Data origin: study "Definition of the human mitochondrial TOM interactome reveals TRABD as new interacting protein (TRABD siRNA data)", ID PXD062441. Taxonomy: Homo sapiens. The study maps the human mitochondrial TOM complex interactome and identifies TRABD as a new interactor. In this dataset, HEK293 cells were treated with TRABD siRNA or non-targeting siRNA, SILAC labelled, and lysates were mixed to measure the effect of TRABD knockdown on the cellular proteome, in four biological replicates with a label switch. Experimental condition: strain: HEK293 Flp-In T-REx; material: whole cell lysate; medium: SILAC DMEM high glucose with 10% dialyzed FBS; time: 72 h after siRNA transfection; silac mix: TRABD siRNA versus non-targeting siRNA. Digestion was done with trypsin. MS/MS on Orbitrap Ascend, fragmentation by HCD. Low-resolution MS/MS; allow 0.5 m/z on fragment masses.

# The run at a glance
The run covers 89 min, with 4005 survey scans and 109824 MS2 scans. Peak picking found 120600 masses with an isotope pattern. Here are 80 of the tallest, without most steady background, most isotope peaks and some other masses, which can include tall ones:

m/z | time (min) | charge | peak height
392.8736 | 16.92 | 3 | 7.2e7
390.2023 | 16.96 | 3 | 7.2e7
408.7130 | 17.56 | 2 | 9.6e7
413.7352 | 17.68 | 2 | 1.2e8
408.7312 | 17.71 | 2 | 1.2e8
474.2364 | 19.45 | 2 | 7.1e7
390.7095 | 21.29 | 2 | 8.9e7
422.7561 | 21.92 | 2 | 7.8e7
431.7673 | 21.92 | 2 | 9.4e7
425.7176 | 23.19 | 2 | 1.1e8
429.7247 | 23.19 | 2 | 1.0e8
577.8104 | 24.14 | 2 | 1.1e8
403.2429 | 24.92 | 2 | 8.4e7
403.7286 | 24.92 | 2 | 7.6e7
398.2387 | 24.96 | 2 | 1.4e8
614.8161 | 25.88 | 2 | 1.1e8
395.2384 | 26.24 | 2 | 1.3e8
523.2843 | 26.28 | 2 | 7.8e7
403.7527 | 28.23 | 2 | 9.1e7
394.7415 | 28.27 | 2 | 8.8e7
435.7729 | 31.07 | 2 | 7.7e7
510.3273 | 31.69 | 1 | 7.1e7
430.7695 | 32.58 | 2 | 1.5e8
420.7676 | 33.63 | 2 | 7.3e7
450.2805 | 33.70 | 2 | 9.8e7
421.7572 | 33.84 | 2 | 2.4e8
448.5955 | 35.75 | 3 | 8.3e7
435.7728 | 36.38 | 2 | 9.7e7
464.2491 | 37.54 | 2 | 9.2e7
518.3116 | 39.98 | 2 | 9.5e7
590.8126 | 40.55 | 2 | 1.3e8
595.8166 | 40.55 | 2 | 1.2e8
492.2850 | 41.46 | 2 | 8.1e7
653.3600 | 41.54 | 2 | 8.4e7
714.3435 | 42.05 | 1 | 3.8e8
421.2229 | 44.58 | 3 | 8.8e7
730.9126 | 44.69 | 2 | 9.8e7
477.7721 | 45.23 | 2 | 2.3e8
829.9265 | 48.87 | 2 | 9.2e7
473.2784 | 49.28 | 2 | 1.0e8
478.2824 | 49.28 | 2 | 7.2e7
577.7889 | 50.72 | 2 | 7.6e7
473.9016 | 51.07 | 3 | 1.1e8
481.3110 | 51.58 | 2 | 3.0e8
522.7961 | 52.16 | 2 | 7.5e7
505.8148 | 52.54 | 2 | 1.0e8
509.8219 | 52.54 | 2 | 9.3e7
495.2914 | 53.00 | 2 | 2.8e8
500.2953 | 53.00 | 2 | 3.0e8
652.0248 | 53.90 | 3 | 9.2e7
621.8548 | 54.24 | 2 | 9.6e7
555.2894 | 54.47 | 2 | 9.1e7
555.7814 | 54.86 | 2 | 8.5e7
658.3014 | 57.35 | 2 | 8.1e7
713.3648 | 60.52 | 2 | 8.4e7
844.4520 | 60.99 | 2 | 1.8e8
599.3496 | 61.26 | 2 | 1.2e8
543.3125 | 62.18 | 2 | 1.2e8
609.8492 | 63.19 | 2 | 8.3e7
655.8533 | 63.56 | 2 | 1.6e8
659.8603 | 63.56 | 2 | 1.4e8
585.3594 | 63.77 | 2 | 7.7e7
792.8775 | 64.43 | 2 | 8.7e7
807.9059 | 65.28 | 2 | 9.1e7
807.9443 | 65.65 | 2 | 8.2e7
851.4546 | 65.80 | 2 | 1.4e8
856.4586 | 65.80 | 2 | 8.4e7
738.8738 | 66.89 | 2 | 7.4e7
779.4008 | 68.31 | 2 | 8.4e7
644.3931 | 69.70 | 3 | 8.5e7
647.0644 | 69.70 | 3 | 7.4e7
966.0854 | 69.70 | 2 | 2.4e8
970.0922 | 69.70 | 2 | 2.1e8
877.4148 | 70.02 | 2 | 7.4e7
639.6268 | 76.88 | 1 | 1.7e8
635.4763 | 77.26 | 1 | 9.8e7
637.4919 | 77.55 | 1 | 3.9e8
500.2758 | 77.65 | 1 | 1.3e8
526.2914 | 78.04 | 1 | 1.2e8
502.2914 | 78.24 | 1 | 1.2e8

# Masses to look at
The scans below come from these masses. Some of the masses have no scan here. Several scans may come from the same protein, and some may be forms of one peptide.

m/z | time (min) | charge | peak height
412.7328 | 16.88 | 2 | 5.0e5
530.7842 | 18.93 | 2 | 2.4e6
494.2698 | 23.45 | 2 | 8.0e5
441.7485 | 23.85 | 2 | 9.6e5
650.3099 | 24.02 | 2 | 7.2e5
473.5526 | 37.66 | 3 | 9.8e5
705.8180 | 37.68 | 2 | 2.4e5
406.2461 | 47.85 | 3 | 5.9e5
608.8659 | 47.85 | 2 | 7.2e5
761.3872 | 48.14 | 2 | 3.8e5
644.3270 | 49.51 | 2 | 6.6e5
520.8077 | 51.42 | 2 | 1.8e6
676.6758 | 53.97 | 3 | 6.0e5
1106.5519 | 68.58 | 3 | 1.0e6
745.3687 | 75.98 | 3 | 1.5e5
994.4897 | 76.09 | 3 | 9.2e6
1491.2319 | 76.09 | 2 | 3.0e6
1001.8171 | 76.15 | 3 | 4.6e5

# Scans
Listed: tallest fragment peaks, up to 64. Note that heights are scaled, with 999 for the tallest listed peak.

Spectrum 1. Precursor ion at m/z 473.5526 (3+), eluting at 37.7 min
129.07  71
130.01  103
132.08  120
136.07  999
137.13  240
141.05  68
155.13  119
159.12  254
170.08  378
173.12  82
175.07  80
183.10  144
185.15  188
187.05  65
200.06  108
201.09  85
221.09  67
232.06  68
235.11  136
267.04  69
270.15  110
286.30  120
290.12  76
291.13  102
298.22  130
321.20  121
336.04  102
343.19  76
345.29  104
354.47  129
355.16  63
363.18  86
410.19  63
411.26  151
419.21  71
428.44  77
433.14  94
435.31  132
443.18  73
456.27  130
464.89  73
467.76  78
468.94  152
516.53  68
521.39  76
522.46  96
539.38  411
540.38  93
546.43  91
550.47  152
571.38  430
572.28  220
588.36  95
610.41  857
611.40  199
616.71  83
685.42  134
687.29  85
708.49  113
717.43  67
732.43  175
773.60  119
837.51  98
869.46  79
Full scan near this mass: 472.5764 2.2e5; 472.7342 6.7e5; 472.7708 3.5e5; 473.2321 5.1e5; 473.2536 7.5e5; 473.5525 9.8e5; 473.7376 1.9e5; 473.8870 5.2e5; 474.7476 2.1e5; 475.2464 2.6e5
Peptide: WAEYHADIYDK(+8.01)
Certainty: 99%
Annotated peaks: 155.13 is y1; 270.15 is y2; 433.14 is y3; 546.43 is y4; 732.43 is y6; 869.46 is y7; 435.31 is y7^2; 616.71 is y10^2; 550.47 is b4; 687.29 is b5; 428.44 is b7-H2O^2; 467.76 is precursor-H2O^3; 136.07 is imm Y; 159.12 is imm W

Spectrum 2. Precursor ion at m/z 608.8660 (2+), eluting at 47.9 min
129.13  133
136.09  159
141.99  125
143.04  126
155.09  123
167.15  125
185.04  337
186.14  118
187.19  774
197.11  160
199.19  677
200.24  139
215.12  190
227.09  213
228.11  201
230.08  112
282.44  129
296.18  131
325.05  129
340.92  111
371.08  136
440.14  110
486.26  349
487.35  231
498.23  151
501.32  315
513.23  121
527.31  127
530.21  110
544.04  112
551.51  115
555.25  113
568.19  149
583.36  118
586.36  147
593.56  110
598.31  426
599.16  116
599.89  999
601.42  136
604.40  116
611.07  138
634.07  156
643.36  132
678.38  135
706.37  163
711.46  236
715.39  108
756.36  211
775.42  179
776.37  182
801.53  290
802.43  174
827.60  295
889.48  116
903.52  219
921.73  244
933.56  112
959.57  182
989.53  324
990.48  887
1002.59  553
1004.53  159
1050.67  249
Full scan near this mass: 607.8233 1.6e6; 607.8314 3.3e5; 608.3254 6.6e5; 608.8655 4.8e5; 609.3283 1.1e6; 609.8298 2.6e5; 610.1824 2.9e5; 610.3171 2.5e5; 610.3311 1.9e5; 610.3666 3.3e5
Peptide: R(+10.01)EPLSLINVR(+10.01)
Certainty: 99%
Annotated peaks: 185.04 is y1; 711.46 is y6; 921.73 is y8; 1050.67 is y9; 296.18 is b2; 706.37 is b6; 933.56 is b8; 167.15 is y1-H2O; 801.53 is b7-H2O; 599.89 is precursor-H2O^2; 802.43 is b7-H2O 13C

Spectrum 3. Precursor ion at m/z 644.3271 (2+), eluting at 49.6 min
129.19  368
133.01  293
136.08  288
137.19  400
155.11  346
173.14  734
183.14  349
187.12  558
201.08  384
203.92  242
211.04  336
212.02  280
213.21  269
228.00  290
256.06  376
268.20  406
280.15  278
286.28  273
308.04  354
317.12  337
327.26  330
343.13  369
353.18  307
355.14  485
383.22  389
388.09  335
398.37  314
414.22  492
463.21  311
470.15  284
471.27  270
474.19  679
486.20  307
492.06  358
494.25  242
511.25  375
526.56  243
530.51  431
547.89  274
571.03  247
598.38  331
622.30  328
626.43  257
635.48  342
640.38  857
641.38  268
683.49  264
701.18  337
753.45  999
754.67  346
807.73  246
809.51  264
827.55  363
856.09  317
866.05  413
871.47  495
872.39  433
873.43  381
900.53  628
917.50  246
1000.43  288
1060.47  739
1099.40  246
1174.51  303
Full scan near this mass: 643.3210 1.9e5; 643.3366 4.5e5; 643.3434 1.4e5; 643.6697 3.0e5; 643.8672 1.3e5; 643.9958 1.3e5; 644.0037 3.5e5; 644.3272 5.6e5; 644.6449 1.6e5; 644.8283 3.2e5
Peptide: LNC(+57.02)FLEQDLK(+8.01)
Certainty: 99%
Annotated peaks: 155.11 is y1; 268.20 is y2; 383.22 is y3; 511.25 is y4; 640.38 is y5; 753.45 is y6; 900.53 is y7; 1060.47 is y8; 1174.51 is y9; 228.00 is b2; 388.09 is b3; 494.25 is y4-NH3; 635.48 is precursor-H2O^2; 641.38 is y5 13C

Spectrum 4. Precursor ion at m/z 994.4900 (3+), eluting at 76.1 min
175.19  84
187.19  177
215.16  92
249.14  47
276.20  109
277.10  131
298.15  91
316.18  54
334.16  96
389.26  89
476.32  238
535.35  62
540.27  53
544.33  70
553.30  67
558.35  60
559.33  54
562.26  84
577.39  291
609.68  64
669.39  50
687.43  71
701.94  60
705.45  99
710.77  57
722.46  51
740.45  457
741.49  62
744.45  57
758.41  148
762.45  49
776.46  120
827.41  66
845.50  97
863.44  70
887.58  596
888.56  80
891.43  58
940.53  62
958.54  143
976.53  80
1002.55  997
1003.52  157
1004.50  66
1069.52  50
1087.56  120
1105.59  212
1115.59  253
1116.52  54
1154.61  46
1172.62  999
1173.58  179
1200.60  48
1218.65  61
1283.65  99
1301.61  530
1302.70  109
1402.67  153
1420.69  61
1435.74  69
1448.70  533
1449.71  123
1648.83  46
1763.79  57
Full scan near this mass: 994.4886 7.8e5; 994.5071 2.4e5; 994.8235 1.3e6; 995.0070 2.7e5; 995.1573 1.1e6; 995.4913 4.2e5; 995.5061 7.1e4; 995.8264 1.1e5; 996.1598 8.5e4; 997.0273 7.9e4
Peptide: TLSSSTQASLEIDSLFEGIDFYTSITR
Certainty: 99%
Annotated peaks: 175.19 is y1; 276.20 is y2; 577.39 is y5; 740.45 is y6; 887.58 is y7; 1002.55 is y8; 1115.59 is y9; 558.35 is y9^2; 1172.62 is y10; 1301.61 is y11; 1448.70 is y12; 1648.83 is y14; 1763.79 is y15; 215.16 is b2; 705.45 is b7; 776.46 is b8; 863.44 is b9; 976.53 is b10; 1105.59 is b11; 553.30 is b11^2; 1218.65 is b12; 1420.69 is b14; 710.77 is b14^2; 722.46 is y6-H2O; 1154.61 is y10-H2O; 1283.65 is y11-H2O; 687.43 is b7-H2O; 845.50 is b9-H2O; 958.54 is b10-H2O; 1087.56 is b11-H2O; 1200.60 is b12-H2O; 1402.67 is b14-H2O; 701.94 is b14-H2O^2; 187.19 is a2; 389.26 is y3 or b4; 476.32 is y4 or b5; 758.41 is b8-H2O or b15-H2O^2; 741.49 is y6 13C; 888.56 is y7 13C; 1116.52 is y9 13C; 1173.58 is y10 13C; 1302.70 is y11 13C; 1449.71 is y12 13C

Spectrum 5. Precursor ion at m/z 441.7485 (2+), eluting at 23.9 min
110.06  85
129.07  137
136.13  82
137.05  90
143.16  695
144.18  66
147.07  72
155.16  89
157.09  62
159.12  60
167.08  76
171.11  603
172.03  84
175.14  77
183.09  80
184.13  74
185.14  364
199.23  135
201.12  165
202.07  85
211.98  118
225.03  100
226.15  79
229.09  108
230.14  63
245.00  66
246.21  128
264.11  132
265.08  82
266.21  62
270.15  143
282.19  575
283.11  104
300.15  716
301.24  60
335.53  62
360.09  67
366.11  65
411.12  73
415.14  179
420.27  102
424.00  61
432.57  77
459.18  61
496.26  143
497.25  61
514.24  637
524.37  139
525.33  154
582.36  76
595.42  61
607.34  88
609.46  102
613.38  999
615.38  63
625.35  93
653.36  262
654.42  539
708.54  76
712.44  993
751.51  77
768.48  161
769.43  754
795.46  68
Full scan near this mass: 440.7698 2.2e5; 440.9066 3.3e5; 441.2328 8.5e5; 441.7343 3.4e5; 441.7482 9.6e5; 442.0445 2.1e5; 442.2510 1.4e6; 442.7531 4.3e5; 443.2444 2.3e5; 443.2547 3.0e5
Peptide: AVVVVDDR(+10.01)
Certainty: 99%
Annotated peaks: 185.14 is y1; 300.15 is y2; 415.14 is y3; 514.24 is y4; 613.38 is y5; 712.44 is y6; 171.11 is b2; 270.15 is b3; 167.08 is y1-H2O; 496.26 is y4-H2O; 143.16 is a2

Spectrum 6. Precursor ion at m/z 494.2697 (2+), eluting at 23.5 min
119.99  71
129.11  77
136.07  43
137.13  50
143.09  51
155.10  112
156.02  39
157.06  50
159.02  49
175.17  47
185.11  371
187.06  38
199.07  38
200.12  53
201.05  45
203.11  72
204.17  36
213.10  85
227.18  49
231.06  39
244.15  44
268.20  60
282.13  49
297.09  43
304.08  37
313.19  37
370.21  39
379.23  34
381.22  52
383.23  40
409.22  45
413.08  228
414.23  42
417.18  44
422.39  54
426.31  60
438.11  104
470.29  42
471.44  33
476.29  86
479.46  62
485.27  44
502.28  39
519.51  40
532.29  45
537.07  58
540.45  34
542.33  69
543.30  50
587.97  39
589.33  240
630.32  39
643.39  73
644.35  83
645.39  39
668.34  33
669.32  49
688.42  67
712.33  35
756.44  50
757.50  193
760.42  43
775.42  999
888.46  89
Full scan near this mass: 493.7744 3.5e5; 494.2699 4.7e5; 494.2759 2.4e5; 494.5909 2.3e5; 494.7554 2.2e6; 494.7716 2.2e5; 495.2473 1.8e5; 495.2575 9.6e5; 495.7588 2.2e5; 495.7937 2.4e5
Peptide: VISVSTSER(+10.01)
Certainty: 99%
Annotated peaks: 185.11 is y1; 502.28 is y4; 589.33 is y5; 688.42 is y6; 775.42 is y7; 888.46 is y8; 213.10 is b2; 383.23 is y3-H2O; 282.13 is b3-H2O; 381.22 is b4-H2O

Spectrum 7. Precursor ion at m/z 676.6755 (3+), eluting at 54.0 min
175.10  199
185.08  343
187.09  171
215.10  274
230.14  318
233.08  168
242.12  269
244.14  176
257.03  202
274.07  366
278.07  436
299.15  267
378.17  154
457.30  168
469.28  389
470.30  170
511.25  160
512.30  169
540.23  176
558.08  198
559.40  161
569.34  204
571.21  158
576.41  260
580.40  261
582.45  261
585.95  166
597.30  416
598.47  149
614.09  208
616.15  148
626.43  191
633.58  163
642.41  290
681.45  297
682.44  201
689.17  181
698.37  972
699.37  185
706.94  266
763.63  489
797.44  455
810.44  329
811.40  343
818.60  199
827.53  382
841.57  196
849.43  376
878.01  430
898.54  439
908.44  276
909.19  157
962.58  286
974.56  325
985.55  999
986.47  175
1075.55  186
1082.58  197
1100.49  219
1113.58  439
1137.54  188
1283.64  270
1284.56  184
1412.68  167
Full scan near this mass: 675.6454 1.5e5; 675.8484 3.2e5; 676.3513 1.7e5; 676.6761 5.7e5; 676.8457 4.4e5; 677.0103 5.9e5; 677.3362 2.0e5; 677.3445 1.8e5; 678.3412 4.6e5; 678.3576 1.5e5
Peptide: LC(+57.02)TQLEGLQSTVTGHVER
Certainty: 99%
Annotated peaks: 175.10 is y1; 540.23 is y4; 597.30 is y5; 299.15 is y5^2; 698.37 is y6; 797.44 is y7; 898.54 is y8; 985.55 is y9; 1113.58 is y10; 614.09 is y11^2; 1283.64 is y12; 642.41 is y12^2; 1412.68 is y13; 706.94 is y13^2; 763.63 is y14^2; 827.53 is y15^2; 878.01 is y16^2; 585.95 is y16^3; 274.07 is b2; 818.60 is y15-H2O^2; 598.47 is y5 13C; 699.37 is y6 13C; 986.47 is y9 13C; 1284.56 is y12 13C

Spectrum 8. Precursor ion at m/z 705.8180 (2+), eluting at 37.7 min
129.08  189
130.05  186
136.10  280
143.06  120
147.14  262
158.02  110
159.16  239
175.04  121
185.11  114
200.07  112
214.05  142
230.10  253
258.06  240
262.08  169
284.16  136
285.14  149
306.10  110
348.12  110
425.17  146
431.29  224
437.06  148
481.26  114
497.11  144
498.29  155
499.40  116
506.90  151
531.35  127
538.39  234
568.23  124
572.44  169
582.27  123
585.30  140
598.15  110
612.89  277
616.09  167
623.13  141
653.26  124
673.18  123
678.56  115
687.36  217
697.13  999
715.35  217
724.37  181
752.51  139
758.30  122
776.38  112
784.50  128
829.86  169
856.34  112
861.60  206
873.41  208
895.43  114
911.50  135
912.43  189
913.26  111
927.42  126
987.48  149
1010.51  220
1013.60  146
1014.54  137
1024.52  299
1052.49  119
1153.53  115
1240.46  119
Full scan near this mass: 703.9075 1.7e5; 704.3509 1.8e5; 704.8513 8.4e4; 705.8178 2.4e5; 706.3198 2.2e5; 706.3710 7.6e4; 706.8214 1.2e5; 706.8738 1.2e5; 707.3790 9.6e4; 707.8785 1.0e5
Against scan 1, this peptide measures about 8.01 Da lighter. The peaks in common include that scan's b5. Shifted by that mass: scan 1's y1 to 147.14, y2 to 262.08, y3 to 425.17, y4 to 538.39, y6 to 724.37.
Peptide: WAEYHADIYDK
Certainty: 99%
Annotated peaks: 147.14 is y1; 262.08 is y2; 425.17 is y3; 538.39 is y4; 653.26 is y5; 724.37 is y6; 861.60 is y7; 431.29 is y7^2; 1024.52 is y8; 1153.53 is y9; 612.89 is y10^2; 258.06 is b2; 687.36 is b5; 758.30 is b6; 873.41 is b7; 129.08 is y1-H2O; 230.10 is a2; 697.13 is precursor-H2O^2; 136.10 is imm Y

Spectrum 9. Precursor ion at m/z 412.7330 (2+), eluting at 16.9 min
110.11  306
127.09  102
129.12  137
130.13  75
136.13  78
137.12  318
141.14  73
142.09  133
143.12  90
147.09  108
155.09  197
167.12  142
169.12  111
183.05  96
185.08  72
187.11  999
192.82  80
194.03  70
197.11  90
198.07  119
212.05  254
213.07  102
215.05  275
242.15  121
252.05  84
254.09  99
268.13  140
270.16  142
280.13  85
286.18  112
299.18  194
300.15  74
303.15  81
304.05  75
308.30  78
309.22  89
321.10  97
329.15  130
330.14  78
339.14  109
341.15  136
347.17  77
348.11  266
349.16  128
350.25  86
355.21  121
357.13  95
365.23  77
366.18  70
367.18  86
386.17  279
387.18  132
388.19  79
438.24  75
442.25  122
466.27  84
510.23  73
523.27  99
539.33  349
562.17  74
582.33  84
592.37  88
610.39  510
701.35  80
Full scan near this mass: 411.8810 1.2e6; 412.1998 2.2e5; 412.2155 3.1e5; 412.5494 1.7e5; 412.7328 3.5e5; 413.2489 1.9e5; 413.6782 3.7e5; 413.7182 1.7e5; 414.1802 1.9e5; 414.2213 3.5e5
Peptide: DVAPSTVK(+8.01)
Certainty: 99%
Annotated peaks: 155.09 is y1; 254.09 is y2; 355.21 is y3; 442.25 is y4; 539.33 is y5; 270.16 is y5^2; 610.39 is y6; 215.05 is b2; 286.18 is b3; 137.12 is y1-H2O; 592.37 is y6-H2O; 197.11 is b2-H2O; 268.13 is b3-H2O; 365.23 is b4-H2O; 187.11 is a2

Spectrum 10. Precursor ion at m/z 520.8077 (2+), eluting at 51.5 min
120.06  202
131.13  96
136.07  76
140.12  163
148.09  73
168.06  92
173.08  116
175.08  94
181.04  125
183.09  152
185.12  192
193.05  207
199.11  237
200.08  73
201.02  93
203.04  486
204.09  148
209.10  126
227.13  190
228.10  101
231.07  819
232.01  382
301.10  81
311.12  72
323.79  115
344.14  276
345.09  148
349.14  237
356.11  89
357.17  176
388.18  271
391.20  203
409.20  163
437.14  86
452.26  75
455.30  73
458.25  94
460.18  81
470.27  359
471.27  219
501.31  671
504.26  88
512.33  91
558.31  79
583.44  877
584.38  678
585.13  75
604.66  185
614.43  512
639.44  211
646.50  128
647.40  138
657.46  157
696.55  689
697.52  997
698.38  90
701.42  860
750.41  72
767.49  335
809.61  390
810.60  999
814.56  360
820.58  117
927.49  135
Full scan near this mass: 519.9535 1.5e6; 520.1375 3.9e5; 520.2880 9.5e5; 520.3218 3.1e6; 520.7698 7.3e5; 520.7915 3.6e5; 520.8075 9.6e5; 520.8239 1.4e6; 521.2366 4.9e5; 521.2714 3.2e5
Peptide: EPLSLINVR
Certainty: 99%
Annotated peaks: 175.08 is y1; 388.18 is y3; 501.31 is y4; 614.43 is y5; 701.42 is y6; 814.56 is y7; 227.13 is b2; 767.49 is b7; 209.10 is b2-H2O; 409.20 is b4-H2O; 750.41 is b7-NH3; 199.11 is a2

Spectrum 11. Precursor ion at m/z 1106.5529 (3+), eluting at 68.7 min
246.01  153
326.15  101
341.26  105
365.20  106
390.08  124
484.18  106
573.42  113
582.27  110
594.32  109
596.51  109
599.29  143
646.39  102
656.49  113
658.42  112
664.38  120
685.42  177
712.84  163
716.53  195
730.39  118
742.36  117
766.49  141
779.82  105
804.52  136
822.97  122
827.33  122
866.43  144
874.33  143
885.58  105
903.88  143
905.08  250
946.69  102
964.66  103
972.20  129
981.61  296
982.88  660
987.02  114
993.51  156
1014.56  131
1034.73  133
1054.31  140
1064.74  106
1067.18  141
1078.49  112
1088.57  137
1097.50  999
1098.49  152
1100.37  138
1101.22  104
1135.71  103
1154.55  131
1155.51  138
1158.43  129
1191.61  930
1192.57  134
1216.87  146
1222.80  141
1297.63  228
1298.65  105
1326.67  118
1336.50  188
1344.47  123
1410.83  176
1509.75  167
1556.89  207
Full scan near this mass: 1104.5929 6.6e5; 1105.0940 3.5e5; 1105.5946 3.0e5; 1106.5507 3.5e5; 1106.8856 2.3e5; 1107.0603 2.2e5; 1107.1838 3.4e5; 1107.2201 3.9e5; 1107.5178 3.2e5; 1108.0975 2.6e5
Peptide: MKEIAE(+57.02)AYLGYPVTNAVITVPAYFNDSQR
Certainty: 20%
Close rivals: (+57.02)-MKEIAEAYLGYPVTNAVITVPAYFNDSQR (15%)
The peaks do not settle the modification site.
Annotated peaks (first sequence): 766.49 is y6; 1097.50 is y9; 1297.63 is y11; 1410.83 is y12; 1509.75 is y13; 573.42 is b5; 993.51 is b8; 582.27 is b10^2; 1326.67 is b11; 905.08 is b16^2; 742.36 is b6-NH3; 1088.57 is b9-H2O; 1078.49 is y19^2 or a9; 1098.49 is y9 13C; 1298.65 is y11 13C

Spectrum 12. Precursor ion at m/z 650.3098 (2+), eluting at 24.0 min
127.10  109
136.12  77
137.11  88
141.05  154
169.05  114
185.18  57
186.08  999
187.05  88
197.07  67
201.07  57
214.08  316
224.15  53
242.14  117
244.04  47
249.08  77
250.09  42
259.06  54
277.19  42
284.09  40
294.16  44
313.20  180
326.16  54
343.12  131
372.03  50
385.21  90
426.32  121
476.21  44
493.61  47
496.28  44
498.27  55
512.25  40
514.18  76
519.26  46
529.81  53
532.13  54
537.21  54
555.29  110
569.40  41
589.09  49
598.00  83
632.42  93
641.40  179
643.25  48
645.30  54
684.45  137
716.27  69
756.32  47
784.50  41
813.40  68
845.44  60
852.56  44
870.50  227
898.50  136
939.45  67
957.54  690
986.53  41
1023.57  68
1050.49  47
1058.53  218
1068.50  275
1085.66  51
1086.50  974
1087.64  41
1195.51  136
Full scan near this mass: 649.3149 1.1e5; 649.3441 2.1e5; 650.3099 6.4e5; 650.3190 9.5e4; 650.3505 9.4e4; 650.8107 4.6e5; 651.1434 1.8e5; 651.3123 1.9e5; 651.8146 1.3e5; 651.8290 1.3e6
Peptide: NVESGEEELASK(+8.01)
Certainty: 99%
Annotated peaks: 242.14 is y2; 313.20 is y3; 426.32 is y4; 555.29 is y5; 684.45 is y6; 813.40 is y7; 870.50 is y8; 957.54 is y9; 1086.50 is y10; 214.08 is b2; 343.12 is b3; 1058.53 is b10; 137.11 is y1-H2O; 224.15 is y2-H2O; 852.56 is y8-H2O; 939.45 is y9-H2O; 1068.50 is y10-H2O; 197.07 is b2-NH3; 326.16 is b3-NH3; 186.08 is a2; 641.40 is precursor-H2O^2; 1087.64 is y10 13C

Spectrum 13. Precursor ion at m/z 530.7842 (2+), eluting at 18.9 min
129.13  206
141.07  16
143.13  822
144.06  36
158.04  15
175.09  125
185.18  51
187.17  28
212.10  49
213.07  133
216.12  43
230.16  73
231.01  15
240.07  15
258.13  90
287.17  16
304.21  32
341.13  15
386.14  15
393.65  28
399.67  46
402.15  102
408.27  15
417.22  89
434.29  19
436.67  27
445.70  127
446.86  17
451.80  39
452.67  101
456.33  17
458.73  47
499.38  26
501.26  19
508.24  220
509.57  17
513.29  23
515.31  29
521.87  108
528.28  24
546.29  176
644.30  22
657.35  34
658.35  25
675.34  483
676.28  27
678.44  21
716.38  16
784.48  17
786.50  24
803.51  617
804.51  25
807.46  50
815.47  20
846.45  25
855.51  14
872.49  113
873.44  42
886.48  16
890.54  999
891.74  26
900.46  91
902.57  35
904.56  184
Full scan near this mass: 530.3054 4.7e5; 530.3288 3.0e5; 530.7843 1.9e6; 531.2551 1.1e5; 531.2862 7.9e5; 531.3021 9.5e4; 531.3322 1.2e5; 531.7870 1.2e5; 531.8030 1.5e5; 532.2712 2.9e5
Peptide: (+57.02)-LSKEEIER
Certainty: 75%
Annotated peaks: 175.09 is y1; 304.21 is y2; 417.22 is y3; 546.29 is y4; 675.34 is y5; 803.51 is y6; 402.15 is y6^2; 890.54 is y7; 445.70 is y7^2; 258.13 is b2; 515.31 is b4; 644.30 is b5; 886.48 is b7; 528.28 is y4-H2O; 657.35 is y5-H2O; 786.50 is y6-NH3; 872.49 is y7-H2O; 143.13 is a1; 230.16 is a2; 521.87 is precursor-H2O^2; 676.28 is y5 13C; 804.51 is y6 13C

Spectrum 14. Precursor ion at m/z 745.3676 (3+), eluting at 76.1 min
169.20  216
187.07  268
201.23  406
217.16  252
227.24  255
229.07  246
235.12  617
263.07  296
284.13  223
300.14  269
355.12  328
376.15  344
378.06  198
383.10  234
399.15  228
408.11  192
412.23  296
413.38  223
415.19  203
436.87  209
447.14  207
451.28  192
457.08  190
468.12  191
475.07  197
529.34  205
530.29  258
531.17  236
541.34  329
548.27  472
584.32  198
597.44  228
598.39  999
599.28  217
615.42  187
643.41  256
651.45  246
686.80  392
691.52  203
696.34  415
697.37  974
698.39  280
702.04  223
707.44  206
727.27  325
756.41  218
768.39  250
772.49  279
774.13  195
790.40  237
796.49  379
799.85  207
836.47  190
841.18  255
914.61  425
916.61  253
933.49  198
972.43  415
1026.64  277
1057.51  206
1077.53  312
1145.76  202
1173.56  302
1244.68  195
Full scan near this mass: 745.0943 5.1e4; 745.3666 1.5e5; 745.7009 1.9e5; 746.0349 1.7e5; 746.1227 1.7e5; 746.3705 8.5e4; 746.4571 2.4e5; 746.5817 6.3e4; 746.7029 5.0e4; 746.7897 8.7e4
Peptide: DFIATLEAEAFDDVVGETVGK(+8.01)
Certainty: 99%
Annotated peaks: 412.23 is y4; 541.34 is y5; 598.39 is y6; 697.37 is y7; 796.49 is y8; 1026.64 is y10; 1173.56 is y11; 1244.68 is y12; 263.07 is b2; 376.15 is b3; 447.14 is b4; 548.27 is b5; 790.40 is b7; 530.29 is b5-H2O; 643.41 is b6-H2O; 972.43 is b9-H2O; 235.12 is a2; 599.28 is y6 13C; 698.39 is y7 13C

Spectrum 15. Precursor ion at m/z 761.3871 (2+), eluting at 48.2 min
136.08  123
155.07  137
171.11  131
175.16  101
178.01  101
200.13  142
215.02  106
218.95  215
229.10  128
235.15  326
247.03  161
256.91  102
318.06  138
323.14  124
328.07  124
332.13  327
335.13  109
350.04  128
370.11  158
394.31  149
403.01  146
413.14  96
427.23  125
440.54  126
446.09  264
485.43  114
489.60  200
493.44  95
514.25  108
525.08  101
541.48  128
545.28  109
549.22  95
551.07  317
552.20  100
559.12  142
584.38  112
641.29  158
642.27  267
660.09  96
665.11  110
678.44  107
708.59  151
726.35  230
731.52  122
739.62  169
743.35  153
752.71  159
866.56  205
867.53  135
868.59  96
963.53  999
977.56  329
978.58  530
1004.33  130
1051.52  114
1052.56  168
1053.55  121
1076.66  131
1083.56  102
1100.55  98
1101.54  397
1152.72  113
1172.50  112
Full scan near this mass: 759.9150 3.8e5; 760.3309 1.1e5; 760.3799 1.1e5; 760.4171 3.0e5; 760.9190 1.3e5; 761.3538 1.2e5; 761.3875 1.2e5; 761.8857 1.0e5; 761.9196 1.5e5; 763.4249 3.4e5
Peptide: DMAQLPETEIAPAK(+8.01)
Certainty: 99%
Annotated peaks: 155.07 is y1; 323.14 is y3; 394.31 is y4; 866.56 is y8; 963.53 is y9; 1076.66 is y10; 247.03 is b2; 318.06 is b3; 446.09 is b4; 559.12 is b5; 229.10 is b2-H2O; 218.95 is a2; 867.53 is y8 13C

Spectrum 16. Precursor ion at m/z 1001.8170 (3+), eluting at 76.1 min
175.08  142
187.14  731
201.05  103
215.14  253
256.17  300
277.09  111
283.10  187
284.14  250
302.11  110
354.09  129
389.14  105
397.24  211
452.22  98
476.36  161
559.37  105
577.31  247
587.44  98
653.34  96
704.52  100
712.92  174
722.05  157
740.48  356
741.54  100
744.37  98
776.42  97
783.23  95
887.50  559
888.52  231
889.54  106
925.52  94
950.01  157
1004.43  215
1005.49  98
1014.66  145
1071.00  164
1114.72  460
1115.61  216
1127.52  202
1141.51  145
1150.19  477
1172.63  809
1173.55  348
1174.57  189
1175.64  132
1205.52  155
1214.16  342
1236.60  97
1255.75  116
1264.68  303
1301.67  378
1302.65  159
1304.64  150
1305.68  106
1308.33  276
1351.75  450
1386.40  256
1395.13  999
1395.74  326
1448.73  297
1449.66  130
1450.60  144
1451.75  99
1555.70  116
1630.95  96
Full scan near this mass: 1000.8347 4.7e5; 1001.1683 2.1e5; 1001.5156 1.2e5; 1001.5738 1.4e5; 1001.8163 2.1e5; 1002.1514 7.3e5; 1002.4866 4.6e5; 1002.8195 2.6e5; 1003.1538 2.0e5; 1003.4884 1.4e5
Against scan 4, this peptide measures about 21.98 Da heavier. Recurring here: that scan's b8, y1, y6, y7, y9, y10, y11 and y12. Moved by the same mass, divided by the ion's charge: that scan's b14^2 to 722.05.
Peptide: TLSSSTQASLEIDSLFEGIDFYTSITR with a sodium ion in place of a proton (+21.982 Da); the site is not settled
Certainty: 90%
Annotated peaks: 175.08 is y1; 740.48 is y6; 887.50 is y7; 1115.61 is y9; 1172.63 is y10; 1301.67 is y11; 1448.73 is y12; 950.01 is y16^2; 1014.66 is y17^2; 1071.00 is y18^2; 1114.72 is y19^2; 1150.19 is y20^2; 1351.75 is y24^2; 1395.13 is y25^2; 215.14 is b2; 302.11 is b3; 776.42 is b8; 722.05 is b14^2; 1555.70 is b15; 1386.40 is y25-H2O^2; 284.14 is b3-H2O; 712.92 is b14-H2O^2; 187.14 is a2; 389.14 is b4 or y3; 476.36 is y4 or b5; 559.37 is y5-H2O or b6-H2O; 577.31 is y5 or b6; 1214.16 is y21^2 or b22^2; 1255.75 is b23-H2O^2 or y22-H2O^2; 1264.68 is y22^2 or b23^2; 1308.33 is y23^2 or b24^2; 741.54 is y6 13C; 888.52 is y7 13C; 1173.55 is y10 13C; 1302.65 is y11 13C; 1449.66 is y12 13C

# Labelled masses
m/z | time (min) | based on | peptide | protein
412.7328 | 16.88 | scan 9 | DVAPSTVK(+8.01) | MAP4
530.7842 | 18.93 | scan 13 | (+57.02)-LSKEEIER (uncertain) | HSPA1A (or a close relative), if the peptide is right
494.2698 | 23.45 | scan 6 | VISVSTSER(+10.01) | EDC4
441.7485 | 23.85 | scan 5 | AVVVVDDR(+10.01) | PSPC1
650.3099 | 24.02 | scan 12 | NVESGEEELASK(+8.01) | PGAM5
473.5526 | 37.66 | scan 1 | WAEYHADIYDK(+8.01) | PHPT1
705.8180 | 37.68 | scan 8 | WAEYHADIYDK | PHPT1
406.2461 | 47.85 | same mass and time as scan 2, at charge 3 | R(+10.01)EPLSLINVR(+10.01) | PGAM5
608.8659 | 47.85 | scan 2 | R(+10.01)EPLSLINVR(+10.01) | PGAM5
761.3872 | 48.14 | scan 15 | DMAQLPETEIAPAK(+8.01) | MAP4
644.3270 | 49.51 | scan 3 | LNC(+57.02)FLEQDLK(+8.01) | KIF11
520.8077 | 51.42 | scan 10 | EPLSLINVR | PGAM5
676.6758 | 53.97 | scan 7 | LC(+57.02)TQLEGLQSTVTGHVER | EDC4
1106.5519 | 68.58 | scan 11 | MKEIAE(+57.02)AYLGYPVTNAVITVPAYFNDSQR (only a guess) | HSPA1A, if the peptide is right
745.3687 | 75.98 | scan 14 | DFIATLEAEAFDDVVGETVGK(+8.01) | MAP4
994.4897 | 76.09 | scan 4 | TLSSSTQASLEIDSLFEGIDFYTSITR | HSPA1A
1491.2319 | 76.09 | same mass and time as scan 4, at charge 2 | TLSSSTQASLEIDSLFEGIDFYTSITR | HSPA1A
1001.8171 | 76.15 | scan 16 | TLSSSTQASLEIDSLFEGIDFYTSITR and a sodium ion in place of a proton (+21.982 Da), position not fixed by the fragments | HSPA1A

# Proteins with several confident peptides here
- Scans 2, 10 and 12: 3 peptides of Serine/threonine-protein phosphatase PGAM5, mitochondrial (PGAM5, Q96HS1). These scans cover residues 65-74 and 77-88 of its 289 residues.
- Scans 6 and 7: 2 peptides of Enhancer of mRNA-decapping protein 4 (EDC4, Q6P2E9). These scans cover residues 161-169 and 975-992 of its 1401 residues.
- Scans 9, 14 and 15: 3 peptides of Microtubule-associated protein 4 (MAP4, P27816). These scans cover residues 24-44 and 477-498 of its 1152 residues.